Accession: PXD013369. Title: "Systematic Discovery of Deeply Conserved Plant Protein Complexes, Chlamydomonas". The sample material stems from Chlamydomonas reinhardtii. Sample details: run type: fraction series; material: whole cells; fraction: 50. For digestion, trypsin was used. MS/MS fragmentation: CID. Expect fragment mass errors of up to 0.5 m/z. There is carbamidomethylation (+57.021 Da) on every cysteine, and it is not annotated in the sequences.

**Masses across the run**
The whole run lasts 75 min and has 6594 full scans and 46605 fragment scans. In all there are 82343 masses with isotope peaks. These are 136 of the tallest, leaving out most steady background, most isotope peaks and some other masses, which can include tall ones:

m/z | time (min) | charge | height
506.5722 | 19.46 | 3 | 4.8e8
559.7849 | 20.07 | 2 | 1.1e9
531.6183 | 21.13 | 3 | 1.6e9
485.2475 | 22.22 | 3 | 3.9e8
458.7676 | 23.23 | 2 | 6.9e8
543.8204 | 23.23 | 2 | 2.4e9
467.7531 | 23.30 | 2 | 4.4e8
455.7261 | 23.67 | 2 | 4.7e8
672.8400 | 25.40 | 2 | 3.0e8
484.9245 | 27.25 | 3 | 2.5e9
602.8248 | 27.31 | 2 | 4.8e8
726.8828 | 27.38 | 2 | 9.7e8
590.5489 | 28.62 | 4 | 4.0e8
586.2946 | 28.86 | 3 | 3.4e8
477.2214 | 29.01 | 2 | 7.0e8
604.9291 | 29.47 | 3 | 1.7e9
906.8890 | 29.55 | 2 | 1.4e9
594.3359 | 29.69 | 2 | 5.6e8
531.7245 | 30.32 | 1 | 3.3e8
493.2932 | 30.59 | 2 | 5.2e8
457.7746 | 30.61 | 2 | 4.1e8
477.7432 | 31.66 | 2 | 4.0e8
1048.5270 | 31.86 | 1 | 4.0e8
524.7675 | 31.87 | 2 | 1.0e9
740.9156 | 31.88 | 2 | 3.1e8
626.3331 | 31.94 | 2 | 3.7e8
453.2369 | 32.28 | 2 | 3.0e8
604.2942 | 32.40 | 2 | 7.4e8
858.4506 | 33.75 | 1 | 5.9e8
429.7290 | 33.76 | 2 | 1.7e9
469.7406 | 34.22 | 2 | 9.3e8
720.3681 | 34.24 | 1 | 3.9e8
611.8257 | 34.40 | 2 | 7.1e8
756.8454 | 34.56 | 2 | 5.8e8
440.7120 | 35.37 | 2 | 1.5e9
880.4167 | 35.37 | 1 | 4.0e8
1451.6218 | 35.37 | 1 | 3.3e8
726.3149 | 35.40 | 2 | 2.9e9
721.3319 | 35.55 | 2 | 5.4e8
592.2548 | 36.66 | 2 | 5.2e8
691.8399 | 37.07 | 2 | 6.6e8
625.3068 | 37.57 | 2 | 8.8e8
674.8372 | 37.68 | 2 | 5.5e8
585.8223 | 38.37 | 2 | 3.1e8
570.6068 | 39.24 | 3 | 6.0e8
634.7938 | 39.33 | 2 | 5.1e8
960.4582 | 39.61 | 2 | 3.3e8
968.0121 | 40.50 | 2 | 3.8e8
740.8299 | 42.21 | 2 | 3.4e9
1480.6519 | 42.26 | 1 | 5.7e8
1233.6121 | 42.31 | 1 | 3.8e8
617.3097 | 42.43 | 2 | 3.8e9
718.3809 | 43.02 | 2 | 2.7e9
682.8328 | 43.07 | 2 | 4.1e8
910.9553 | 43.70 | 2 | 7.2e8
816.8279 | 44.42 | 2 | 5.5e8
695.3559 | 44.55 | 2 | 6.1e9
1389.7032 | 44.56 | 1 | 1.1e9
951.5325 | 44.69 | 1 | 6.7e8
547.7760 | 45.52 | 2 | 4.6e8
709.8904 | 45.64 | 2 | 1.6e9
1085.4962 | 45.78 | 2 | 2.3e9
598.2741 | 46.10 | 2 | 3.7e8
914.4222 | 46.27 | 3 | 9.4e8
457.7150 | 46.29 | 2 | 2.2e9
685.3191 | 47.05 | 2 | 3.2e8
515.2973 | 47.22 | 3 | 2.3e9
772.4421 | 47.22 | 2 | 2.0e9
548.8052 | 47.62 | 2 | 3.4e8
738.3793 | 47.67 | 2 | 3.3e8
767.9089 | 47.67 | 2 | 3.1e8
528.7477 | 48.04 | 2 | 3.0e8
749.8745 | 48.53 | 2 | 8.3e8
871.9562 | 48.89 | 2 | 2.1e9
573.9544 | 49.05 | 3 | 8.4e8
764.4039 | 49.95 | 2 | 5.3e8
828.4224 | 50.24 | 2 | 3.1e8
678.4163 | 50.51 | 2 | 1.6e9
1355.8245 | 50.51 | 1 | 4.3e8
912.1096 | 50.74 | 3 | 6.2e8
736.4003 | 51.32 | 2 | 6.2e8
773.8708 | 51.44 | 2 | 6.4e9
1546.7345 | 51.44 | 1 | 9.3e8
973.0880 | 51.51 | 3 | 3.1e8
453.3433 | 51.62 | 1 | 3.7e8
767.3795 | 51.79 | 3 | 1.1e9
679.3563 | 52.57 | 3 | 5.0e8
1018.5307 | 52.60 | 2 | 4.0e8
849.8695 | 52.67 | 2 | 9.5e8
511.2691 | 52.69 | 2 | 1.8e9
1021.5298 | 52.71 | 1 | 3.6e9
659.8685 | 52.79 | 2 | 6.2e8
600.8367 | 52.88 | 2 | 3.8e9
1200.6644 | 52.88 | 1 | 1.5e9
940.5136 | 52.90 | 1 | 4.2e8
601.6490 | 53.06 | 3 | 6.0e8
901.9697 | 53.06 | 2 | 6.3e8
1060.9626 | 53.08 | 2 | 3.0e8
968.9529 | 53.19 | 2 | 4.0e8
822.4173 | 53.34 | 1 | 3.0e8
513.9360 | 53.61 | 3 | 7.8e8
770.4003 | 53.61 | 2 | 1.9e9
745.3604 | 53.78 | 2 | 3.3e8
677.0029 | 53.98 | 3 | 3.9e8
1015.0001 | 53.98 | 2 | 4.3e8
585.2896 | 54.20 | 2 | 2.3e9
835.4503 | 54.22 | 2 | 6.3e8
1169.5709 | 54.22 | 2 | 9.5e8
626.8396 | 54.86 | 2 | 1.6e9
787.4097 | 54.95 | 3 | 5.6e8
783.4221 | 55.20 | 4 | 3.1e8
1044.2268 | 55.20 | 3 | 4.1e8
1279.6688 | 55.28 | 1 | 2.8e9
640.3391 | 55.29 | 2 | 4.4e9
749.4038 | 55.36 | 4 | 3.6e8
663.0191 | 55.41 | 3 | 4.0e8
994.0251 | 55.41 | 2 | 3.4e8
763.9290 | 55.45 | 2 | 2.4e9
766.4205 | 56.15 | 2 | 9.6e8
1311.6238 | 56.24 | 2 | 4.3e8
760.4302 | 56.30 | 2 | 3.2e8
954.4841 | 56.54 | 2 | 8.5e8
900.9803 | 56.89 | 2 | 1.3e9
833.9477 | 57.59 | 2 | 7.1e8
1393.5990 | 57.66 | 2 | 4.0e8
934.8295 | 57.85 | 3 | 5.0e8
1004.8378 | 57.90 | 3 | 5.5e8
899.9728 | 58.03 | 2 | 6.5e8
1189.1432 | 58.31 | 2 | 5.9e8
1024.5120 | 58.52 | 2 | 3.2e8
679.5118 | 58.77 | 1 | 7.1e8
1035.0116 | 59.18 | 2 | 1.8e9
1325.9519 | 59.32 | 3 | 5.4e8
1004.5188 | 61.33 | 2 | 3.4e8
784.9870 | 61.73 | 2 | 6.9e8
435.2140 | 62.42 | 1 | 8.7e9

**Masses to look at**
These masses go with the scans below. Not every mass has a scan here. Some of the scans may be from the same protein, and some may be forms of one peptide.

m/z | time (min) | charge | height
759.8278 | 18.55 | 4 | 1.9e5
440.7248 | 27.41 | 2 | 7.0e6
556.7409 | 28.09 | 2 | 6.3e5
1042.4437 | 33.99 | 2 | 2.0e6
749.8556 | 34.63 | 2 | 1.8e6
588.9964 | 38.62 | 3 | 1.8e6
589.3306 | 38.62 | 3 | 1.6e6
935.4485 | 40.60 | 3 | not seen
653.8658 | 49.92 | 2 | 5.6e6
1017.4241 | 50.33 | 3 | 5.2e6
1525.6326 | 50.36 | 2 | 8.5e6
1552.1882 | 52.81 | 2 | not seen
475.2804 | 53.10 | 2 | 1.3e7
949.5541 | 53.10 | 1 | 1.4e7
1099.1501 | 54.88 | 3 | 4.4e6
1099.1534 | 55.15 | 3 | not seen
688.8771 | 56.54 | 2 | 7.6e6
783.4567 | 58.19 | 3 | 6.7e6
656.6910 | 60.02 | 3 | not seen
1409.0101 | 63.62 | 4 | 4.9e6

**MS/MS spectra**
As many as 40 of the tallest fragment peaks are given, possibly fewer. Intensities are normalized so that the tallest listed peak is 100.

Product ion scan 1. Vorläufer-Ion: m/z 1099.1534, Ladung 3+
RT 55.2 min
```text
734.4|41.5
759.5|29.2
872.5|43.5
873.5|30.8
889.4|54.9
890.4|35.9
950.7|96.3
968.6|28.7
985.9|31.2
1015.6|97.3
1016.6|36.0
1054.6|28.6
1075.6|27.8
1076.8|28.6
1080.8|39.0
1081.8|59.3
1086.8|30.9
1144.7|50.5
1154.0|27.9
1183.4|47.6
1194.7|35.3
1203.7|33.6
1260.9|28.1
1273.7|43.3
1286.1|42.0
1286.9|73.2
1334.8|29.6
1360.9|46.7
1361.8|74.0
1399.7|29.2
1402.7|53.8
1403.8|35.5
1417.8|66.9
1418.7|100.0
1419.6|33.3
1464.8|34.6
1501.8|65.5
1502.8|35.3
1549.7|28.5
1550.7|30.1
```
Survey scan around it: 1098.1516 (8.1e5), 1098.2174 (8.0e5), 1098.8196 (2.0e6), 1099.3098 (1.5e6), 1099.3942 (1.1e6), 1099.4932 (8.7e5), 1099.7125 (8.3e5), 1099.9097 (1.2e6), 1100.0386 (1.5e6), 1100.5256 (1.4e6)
Candidates, best first:
1) GFTGDDDGKEYVLEIEFCETVDAENPESK with an M+2 precursor (prob. 0.50)
Annotation:
  1417.8 b25 2+
  889.4 y8
  1360.9 b24 2+
  890.4 y8 isotope
  1399.7 y24-H2O 2+
  1260.9 b22 2+
  1154.0 b20 2+

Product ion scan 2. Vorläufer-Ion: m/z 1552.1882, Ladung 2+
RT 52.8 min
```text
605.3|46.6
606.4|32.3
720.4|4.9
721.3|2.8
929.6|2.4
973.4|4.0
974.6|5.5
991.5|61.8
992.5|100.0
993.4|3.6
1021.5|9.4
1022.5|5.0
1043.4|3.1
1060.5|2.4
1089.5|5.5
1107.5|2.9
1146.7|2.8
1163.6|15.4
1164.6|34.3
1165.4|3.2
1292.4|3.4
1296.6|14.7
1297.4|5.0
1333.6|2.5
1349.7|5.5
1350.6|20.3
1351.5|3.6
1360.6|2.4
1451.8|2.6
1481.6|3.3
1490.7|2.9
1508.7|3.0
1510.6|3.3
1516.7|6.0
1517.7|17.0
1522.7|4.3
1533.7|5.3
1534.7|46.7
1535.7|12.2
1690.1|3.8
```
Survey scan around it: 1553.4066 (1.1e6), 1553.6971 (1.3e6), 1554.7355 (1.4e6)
Candidates, best first: unknown

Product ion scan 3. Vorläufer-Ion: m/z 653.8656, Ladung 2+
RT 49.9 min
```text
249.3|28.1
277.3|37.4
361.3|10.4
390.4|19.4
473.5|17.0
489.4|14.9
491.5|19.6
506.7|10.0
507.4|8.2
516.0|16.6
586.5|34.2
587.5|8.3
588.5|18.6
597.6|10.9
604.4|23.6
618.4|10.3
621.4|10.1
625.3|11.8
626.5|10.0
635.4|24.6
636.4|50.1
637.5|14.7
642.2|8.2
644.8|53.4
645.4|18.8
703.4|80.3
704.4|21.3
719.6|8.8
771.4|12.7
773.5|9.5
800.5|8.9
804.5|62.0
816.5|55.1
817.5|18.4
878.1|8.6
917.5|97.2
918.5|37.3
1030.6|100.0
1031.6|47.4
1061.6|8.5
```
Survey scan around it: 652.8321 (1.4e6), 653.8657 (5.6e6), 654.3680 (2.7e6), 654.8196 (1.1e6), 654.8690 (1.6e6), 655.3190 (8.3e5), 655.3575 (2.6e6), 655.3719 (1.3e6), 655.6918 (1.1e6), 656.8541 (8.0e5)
Candidates, best first:
1) LYLTIDVQDVK (prob. 0.99)
Annotation:
  1030.6 y9
  917.5 y8
  703.4 y6
  816.5 y7
  644.8 precursor-H2O 2+
  1031.6 y9 isotope
  277.3 b2
  918.5 y8 isotope
  586.5 b5-H2O
  249.3 a2
  604.4 b5
  704.4 y6 isotope
  491.5 b4
  390.4 b3
  588.5 y5
  817.5 y7 isotope
  473.5 b4-H2O
  516.0 y9 2+
  489.4 y4
  597.6 y10 2+
  361.3 y3
  800.5 b7-H2O
  719.6 b6
  1061.6 b9
  587.5 b5-H2O isotope

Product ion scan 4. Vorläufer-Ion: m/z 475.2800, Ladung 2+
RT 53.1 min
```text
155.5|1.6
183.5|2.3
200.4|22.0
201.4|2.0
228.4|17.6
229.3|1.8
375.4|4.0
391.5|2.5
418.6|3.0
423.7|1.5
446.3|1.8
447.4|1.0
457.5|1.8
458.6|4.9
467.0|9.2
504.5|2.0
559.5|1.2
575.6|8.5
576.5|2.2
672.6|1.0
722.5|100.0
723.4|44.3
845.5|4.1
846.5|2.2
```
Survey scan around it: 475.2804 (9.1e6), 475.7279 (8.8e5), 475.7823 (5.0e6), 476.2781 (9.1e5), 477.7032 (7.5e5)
Candidates, best first:
1) NIFAIIMK (prob. 0.99)
Annotation:
  722.5 y6
  723.4 y6 isotope
  200.4 a2
  228.4 b2
  575.6 y5
  375.4 b3
  418.6 y7 2+
  391.5 y3
  576.5 y5 isotope
  559.5 b5
  672.6 b6

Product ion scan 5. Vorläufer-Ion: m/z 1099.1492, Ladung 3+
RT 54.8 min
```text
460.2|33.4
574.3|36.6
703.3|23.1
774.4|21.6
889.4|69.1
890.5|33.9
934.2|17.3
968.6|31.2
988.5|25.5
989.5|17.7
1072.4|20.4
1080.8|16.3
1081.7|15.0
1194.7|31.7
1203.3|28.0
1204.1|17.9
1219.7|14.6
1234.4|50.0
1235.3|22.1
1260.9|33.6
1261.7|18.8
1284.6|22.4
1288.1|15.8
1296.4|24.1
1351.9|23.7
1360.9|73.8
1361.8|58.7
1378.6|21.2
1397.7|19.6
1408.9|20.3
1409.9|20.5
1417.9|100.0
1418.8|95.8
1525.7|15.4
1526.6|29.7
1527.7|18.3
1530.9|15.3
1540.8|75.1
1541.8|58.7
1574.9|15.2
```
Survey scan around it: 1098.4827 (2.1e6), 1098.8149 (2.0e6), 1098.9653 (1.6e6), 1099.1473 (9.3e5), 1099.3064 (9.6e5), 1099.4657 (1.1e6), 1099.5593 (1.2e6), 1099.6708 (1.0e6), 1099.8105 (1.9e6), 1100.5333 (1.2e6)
Candidates, best first:
1) GFTGDDDGKEYVLEIEFCETVDAENPESK with an M+2 precursor (prob. 0.90)
Annotation:
  1417.9 b25 2+
  1360.9 b24 2+
  889.4 y8
  574.3 y5
  890.5 y8 isotope
  1260.9 b22 2+
  460.2 y4
  1526.6 b14
  1203.3 b21 2+
  988.5 y9
  1296.4 b23 2+
  703.3 y6
  1284.6 b12 or y22-H2O 2+
  774.4 y7
  1378.6 y12
  1072.4 y10-NH3
  1408.9 y24 2+ or b25-H2O 2+
  1397.7 b13
  1527.7 b14 isotope
  989.5 y9 isotope
  1525.7 y13
  1530.9 b27 2+

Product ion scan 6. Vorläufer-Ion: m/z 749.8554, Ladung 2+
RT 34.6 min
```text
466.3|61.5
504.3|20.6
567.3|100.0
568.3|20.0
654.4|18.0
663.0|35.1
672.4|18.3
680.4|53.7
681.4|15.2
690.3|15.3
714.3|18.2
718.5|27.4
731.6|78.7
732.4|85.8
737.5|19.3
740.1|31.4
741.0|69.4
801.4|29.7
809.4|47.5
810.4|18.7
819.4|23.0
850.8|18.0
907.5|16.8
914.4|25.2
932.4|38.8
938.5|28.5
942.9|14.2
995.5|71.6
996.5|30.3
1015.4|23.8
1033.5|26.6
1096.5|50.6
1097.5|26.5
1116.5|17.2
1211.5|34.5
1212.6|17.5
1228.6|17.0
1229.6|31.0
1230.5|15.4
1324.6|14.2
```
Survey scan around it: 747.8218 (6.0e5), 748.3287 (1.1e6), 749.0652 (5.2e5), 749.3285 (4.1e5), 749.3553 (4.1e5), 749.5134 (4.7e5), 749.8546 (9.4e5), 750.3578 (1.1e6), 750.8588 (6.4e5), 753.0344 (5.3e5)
Candidates, best first:
1) SSLDTGEELTYQR (prob. 0.99)
Annotation:
  567.3 y4
  995.5 y8
  741.0 precursor-H2O 2+
  466.3 y3
  680.4 y5
  1096.5 y9
  809.4 y6
  932.4 b9
  663.0 y11 2+
  1211.5 y10
  996.5 y8 isotope
  801.4 b8-H2O
  938.5 y7
  1033.5 b10
  1097.5 y9 isotope
  914.4 b9-H2O
  1015.4 b10-H2O
  819.4 b8
  504.3 b5
  568.3 y4 isotope
  810.4 y6 isotope
  1212.6 y10 isotope
  690.3 b7
  681.4 y5 isotope
  1324.6 b12 or y11

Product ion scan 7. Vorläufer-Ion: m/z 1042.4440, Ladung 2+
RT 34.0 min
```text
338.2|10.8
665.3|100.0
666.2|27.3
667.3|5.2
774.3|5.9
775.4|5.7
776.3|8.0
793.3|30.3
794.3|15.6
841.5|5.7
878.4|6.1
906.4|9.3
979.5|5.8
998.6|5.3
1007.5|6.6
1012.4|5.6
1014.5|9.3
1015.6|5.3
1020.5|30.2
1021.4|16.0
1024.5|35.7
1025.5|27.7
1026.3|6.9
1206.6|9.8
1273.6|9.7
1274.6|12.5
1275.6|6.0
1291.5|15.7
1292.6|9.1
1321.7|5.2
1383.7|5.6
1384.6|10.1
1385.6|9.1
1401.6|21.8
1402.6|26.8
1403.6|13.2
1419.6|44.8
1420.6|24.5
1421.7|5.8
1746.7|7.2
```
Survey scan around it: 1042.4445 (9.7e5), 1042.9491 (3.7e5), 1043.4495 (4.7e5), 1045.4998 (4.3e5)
Candidates, best first:
1) GSSAGDNSSDSVNLQPDDYR (prob. 0.90)
Annotation:
  665.3 y5
  1419.6 b15
  793.3 y6
  1020.5 y8
  666.2 y5 isotope
  1402.6 b15-NH3
  1420.6 b15 isotope
  1401.6 b15-H2O
  1021.4 y8 isotope
  1291.5 b14
  794.3 y6 isotope
  1403.6 b15-NH3 isotope
  1274.6 b14-NH3
  338.2 y2
  1206.6 y10
  1273.6 b14-H2O
  906.4 y7
  1292.6 b14 isotope
  776.3 y6-NH3
  1746.7 b18
  878.4 b10
  1275.6 b14-NH3 isotope
  1321.7 y11

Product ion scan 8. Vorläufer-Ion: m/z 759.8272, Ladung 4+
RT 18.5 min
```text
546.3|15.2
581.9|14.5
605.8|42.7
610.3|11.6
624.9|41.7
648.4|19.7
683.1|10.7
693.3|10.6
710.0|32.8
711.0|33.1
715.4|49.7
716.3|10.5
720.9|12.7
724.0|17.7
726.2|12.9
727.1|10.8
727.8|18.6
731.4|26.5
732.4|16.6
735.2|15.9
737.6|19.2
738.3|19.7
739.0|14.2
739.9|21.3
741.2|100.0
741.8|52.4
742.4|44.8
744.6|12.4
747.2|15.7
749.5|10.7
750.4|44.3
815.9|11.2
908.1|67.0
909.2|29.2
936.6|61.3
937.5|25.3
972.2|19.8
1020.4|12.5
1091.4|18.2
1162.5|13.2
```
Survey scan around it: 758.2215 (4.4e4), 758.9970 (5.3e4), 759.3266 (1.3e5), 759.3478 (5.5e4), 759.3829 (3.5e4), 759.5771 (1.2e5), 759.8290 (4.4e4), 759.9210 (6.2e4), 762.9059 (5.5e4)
Candidates, best first:
1) GDGDGGFDGGAGGAAGPSGVEASGASGSGGHGAHHR with an M+3 precursor (prob. 0.90)
Annotation:
  908.1 y20 2+ or b34 3+
  936.6 y21 2+
  605.8 b7 or y20 3+
  710.0 y25 3+
  972.2 y10
  648.4 y22 3+
  737.6 y16 2+
  720.9 b8
  815.9 y18 2+

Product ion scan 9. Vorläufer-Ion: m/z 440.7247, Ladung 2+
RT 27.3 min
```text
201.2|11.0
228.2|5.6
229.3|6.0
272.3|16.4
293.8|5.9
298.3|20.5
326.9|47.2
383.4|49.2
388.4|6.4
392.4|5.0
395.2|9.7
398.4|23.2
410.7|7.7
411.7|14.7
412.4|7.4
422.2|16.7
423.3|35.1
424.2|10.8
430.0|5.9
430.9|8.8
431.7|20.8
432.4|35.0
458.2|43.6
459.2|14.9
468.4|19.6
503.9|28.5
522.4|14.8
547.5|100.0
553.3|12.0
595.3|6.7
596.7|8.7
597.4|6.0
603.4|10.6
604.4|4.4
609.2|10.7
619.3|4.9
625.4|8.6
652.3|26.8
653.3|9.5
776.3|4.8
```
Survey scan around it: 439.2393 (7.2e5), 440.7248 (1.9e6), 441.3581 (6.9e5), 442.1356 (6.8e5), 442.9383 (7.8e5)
Candidates, best first:
1) DLGHWPR (prob. 0.99)
Annotation:
  383.4 y6 2+
  326.9 y5 2+
  458.2 y3
  423.3 b4
  652.3 y5
  431.7 precursor-H2O 2+
  298.3 y4 2+
  272.3 y2
  459.2 y3 isotope
  201.2 a2
  424.2 b4 isotope
  609.2 b5
  395.2 a4
  653.3 y5 isotope
  595.3 y4
  229.3 b2

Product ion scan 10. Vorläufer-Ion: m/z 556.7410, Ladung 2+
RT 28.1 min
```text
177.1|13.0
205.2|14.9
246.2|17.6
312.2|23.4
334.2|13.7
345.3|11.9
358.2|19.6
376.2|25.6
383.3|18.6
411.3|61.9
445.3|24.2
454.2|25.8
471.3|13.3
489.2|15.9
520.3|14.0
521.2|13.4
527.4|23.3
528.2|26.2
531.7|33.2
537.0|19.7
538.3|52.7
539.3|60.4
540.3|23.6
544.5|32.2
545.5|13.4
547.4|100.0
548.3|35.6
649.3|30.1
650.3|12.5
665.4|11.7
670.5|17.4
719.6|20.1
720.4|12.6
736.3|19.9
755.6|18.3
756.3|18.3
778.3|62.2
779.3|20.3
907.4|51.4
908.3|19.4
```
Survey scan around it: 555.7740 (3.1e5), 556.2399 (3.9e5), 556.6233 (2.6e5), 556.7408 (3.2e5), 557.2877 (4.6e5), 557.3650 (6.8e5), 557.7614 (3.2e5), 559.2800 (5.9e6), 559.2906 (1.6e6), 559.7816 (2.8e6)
Candidates, best first:
1) GFEECLNDK with an M+1 precursor (prob. 0.99)
Annotation:
  547.4 precursor-H2O 2+
  778.3 y6
  907.4 y7
  649.3 y5
  454.2 y7 2+
  376.2 y3
  779.3 y6 isotope
  736.3 b6
  358.2 y3-H2O
  908.3 y7 isotope
  489.2 y4
  205.2 b2
  334.2 b3
  471.3 y4-H2O
  177.1 a2
  650.3 y5 isotope

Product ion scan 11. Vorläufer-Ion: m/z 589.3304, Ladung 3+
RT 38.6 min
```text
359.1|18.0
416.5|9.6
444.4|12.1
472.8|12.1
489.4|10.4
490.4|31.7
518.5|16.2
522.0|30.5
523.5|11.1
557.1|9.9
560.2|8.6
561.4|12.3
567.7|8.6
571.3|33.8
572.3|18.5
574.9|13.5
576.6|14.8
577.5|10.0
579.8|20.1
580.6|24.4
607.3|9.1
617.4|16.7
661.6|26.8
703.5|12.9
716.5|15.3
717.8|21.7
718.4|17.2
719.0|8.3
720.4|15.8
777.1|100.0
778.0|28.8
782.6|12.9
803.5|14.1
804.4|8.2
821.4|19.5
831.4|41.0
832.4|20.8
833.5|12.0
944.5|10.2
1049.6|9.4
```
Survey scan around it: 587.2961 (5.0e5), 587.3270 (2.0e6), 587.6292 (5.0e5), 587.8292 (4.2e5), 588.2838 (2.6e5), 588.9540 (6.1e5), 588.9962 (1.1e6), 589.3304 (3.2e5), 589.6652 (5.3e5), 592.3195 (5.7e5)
Candidates, best first:
1) SDKLYLTIDVQDVKK with an M+1 precursor (prob. 0.99)
Annotation:
  831.4 y7
  522.0 y13 3+
  661.6 y11 2+
  717.8 y12 2+
  832.4 y7 isotope
  579.8 y10 2+
  821.4 b7
  617.4 y5
  720.4 b6
  716.5 y6
  803.5 b7-H2O
  574.9 b10 2+
  472.8 y8 2+
  444.4 b4
  523.5 y9 2+
  489.4 y4
  944.5 y8
  416.5 y7 2+
  1049.6 b9
  607.3 b5
  804.4 b7-H2O isotope

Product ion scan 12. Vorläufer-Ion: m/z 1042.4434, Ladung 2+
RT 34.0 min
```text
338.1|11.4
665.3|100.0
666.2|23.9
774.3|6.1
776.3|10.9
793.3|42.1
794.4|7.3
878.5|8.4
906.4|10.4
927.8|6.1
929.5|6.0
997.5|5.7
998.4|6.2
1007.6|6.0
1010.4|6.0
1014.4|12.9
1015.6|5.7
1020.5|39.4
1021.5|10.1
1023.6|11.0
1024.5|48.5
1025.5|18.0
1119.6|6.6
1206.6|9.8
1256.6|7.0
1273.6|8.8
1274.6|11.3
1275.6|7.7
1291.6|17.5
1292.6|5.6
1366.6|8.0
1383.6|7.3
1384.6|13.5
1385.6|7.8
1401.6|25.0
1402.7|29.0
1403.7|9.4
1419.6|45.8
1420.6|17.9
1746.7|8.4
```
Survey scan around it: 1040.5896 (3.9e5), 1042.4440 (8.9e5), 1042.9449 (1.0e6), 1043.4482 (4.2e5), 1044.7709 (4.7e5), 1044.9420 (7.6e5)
Same precursor as scan 7 and at about the same time. Shared peaks include that scan's b15, b18, y2, y5, y6, y7, y8 and y10.
Candidates, best first:
1) GSSAGDNSSDSVNLQPDDYR (prob. 0.90)
Annotation:
  665.3 y5
  1419.6 b15
  793.3 y6
  1020.5 y8
  1402.7 b15-NH3
  1401.6 b15-H2O
  666.2 y5 isotope
  1420.6 b15 isotope
  1291.6 b14
  1014.4 y19 2+
  338.1 y2
  1274.6 b14-NH3
  776.3 y6-NH3
  906.4 y7
  1021.5 y8 isotope
  1206.6 y10
  1403.7 b15-NH3 isotope
  1273.6 b14-H2O
  878.5 b10
  1746.7 b18
  1275.6 b14-NH3 isotope
  794.4 y6 isotope
  1119.6 y9
  1292.6 b14 isotope

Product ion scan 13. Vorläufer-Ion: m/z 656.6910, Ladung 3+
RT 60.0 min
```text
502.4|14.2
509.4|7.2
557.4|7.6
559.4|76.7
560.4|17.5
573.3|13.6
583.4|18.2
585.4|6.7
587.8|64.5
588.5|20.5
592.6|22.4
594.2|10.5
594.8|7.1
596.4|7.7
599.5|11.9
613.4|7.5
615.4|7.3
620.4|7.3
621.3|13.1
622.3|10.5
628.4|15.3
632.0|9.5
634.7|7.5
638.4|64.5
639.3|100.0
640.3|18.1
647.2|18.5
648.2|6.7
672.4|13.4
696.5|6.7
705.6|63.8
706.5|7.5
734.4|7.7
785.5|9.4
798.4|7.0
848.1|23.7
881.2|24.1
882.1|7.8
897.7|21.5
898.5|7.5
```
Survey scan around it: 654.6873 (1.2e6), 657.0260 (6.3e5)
Candidates, best first:
1) AAHDDAVIAFTALLGEVVR (prob. 0.90)
Annotation:
  559.4 y5
  705.6 b14 2+
  848.1 b17 2+
  592.6 b12 2+
  897.7 b18 2+
  588.5 y11 2+
  583.4 b12-H2O 2+
  560.4 y5 isotope
  502.4 y4
  672.4 y6
  785.5 y7
  798.4 b16 2+

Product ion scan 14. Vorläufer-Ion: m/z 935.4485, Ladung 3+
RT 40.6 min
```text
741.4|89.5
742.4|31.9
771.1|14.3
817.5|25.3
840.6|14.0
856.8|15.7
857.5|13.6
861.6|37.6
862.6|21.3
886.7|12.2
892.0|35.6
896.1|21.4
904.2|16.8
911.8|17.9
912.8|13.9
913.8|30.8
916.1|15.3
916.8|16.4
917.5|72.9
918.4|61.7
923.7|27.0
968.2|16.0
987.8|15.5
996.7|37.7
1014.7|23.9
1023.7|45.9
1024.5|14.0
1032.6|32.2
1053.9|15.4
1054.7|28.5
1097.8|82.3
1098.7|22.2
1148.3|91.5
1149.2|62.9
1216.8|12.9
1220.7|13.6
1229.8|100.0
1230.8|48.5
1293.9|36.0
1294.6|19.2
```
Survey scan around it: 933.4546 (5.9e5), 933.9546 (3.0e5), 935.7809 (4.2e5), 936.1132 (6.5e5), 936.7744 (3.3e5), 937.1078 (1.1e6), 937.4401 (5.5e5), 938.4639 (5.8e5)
Candidates, best first:
1) AFGAYTSDGGGVSSHGGAGPGSSVPTGLTPR (prob. 0.90)
Annotation:
  1229.8 y27 2+
  1148.3 y26 2+
  741.4 y7
  1097.8 y25 2+
  996.7 y23 2+
  861.6 y19 2+
  1293.9 y29 2+
  1032.6 b24 2+
  742.4 y7 isotope
  1014.7 y10
  896.1 b21 2+
  968.2 y22 2+
  1053.9 y24 2+
  840.6 y8
  1220.7 y27-H2O 2+
  1216.8 b28 2+

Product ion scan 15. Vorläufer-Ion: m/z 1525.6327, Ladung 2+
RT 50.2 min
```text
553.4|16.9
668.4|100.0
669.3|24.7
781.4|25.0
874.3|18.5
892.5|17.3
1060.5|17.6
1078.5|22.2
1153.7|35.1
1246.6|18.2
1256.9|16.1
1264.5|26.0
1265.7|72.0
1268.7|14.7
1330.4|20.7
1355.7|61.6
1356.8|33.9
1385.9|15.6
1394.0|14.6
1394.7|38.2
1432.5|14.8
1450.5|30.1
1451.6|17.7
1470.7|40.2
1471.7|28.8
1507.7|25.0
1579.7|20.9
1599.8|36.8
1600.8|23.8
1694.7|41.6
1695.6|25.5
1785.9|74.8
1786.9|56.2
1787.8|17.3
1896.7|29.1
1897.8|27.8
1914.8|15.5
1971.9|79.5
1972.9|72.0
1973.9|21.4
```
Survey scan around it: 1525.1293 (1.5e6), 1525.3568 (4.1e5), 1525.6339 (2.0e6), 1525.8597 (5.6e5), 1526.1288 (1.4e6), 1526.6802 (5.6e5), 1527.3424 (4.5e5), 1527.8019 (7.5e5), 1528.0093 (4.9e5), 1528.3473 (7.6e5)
Candidates, best first:
1) FDGAEGEGEGEGEGEEDSDNEELPDLVKP with an M+1 precursor (prob. 0.99)
Annotation:
  668.4 y6
  1971.9 y18
  1785.9 y16
  1265.7 y24 2+
  1972.9 y18 isotope
  1355.7 y12
  1786.9 y16 isotope
  1694.7 b17
  1470.7 y13
  1599.8 y14
  1153.7 y10
  1356.8 y12 isotope
  1450.5 b15
  1896.7 b19
  1471.7 y13 isotope
  1897.8 b19 isotope
  1264.5 b13
  1695.6 b17 isotope
  781.4 y7
  669.3 y6 isotope
  1600.8 y14 isotope
  1078.5 b11
  1579.7 b16
  1330.4 y25 2+
  874.3 b9-H2O
  1246.6 b13-H2O
  1451.6 b15 isotope
  1060.5 b11-H2O
  892.5 b9
  553.4 y5-H2O
  1914.8 y17
  1432.5 b15-H2O
  1268.7 y11
  1394.0 y27 2+

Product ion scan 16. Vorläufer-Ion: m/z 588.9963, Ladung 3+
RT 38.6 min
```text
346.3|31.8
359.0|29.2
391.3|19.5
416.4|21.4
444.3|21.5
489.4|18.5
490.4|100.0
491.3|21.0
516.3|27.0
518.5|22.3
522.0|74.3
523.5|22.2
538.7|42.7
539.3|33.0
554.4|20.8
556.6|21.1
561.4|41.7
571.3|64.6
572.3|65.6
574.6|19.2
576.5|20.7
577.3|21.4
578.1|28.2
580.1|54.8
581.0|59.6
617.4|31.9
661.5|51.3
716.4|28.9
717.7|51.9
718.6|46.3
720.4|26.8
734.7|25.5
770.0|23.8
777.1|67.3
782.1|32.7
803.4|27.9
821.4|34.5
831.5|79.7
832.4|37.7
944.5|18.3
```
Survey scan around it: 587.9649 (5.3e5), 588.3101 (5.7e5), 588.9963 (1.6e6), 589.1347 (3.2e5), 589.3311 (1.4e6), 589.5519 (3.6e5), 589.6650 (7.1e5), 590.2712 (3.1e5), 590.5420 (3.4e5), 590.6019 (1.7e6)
Candidates, best first:
1) SDKLYLTIDVQDVKK (prob. 0.99)
Annotation:
  831.5 y7
  522.0 y13 3+
  580.1 y10 2+
  661.5 y11 2+
  832.4 y7 isotope
  821.4 b7
  782.1 y13 2+
  617.4 y5
  716.4 y6
  803.4 b7-H2O
  720.4 b6
  523.5 y9 2+
  444.3 b4
  416.4 y7 2+
  489.4 y4
  944.5 y8

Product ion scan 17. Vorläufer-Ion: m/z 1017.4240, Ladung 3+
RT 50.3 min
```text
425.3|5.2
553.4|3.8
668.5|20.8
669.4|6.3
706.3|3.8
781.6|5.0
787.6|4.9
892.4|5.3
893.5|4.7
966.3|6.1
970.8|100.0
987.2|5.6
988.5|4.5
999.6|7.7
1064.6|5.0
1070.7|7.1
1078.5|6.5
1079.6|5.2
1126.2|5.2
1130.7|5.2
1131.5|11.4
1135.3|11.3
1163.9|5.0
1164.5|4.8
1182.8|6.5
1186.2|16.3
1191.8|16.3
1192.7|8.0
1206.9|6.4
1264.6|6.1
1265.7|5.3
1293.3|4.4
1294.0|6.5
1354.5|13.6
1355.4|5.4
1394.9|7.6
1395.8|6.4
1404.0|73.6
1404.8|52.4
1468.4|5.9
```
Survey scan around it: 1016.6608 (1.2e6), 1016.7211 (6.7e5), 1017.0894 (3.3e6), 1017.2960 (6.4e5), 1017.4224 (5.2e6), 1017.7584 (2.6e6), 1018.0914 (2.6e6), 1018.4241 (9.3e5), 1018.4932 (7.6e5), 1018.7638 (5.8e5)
Candidates, best first:
1) FDGAEGEGEGEGEGEEDSDNEELPDLVKP with an M+1 precursor (prob. 0.85)
Annotation:
  1404.0 b27 2+
  668.5 y6
  1191.8 b23 2+
  1354.5 b26 2+
  1135.3 b22 2+ or y21-H2O 2+
  1078.5 b11
  669.4 y6 isotope
  1264.6 b13
  892.4 b9
  781.6 y7
  553.4 y5-H2O
  706.3 b7

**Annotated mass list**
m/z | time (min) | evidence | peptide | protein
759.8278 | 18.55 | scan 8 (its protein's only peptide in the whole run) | GDGDGGFDGGAGGAAGPSGVEASGASGSGGHGAHHR with an M+3 precursor | Flagellar associated protein (A0A2K3D574) (rests on one peptide)
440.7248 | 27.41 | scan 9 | DLGHWPR | Uncharacterized protein (A8ITQ1)
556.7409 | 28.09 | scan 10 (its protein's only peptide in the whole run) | GFEECLNDK with an M+1 precursor | WW domain-containing protein (A0A2K3DDC3) (rests on one peptide)
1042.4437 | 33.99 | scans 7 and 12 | GSSAGDNSSDSVNLQPDDYR | CRAL-TRIO domain-containing protein (A0A2K3D3F6)
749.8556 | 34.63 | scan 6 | SSLDTGEELTYQR | CRAL-TRIO domain-containing protein (A0A2K3D3F6)
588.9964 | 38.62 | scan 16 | SDKLYLTIDVQDVKK | Uncharacterized protein (A8ITQ1)
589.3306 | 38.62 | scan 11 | SDKLYLTIDVQDVKK with an M+1 precursor | Uncharacterized protein (A8ITQ1)
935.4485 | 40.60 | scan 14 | AFGAYTSDGGGVSSHGGAGPGSSVPTGLTPR | CRAL-TRIO domain-containing protein (A0A2K3D3F6)
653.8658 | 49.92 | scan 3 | LYLTIDVQDVK | Uncharacterized protein (A8ITQ1)
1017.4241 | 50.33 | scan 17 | FDGAEGEGEGEGEGEEDSDNEELPDLVKP with an M+1 precursor | Uncharacterized protein (A8ITQ1)
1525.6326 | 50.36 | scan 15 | FDGAEGEGEGEGEGEEDSDNEELPDLVKP with an M+1 precursor | Uncharacterized protein (A8ITQ1)
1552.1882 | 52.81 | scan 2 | not assigned | -
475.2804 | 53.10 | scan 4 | NIFAIIMK | Uncharacterized protein (A8ITQ1)
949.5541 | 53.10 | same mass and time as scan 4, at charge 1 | NIFAIIMK | Uncharacterized protein (A8ITQ1)
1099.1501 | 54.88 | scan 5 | GFTGDDDGKEYVLEIEFCETVDAENPESK with an M+2 precursor | Uncharacterized protein (A8ITQ1)
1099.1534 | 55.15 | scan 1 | GFTGDDDGKEYVLEIEFCETVDAENPESK with an M+2 precursor (only a guess) | Uncharacterized protein (A8ITQ1), if the peptide is right
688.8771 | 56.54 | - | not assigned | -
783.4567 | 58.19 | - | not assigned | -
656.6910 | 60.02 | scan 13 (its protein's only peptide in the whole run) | AAHDDAVIAFTALLGEVVR | WW domain-containing protein (A0A2K3DDC3) (rests on one peptide)
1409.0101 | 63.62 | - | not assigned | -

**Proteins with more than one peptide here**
- Scans 3, 4, 5, 9, 11, 15, 16 and 17: 6 peptides of Uncharacterized protein (CHLRE_07g341550v5, A8ITQ1). These scans cover residues 13-27, 41-69, 76-83, 85-91 and 187-215 of its 215 residues. Scan 1 may belong here too.
- Scans 6, 7, 12 and 14: 3 peptides of CRAL-TRIO domain-containing protein (CHLRE_12g498800v5, A0A2K3D3F6). These scans cover residues 9-21, 65-95 and 474-493 of its 1360 residues.
- Scans 10 and 13: 2 peptides of WW domain-containing protein (CHLRE_09g393551v5, A0A2K3DDC3). These scans cover residues 751-769 and 819-827 of its 1015 residues.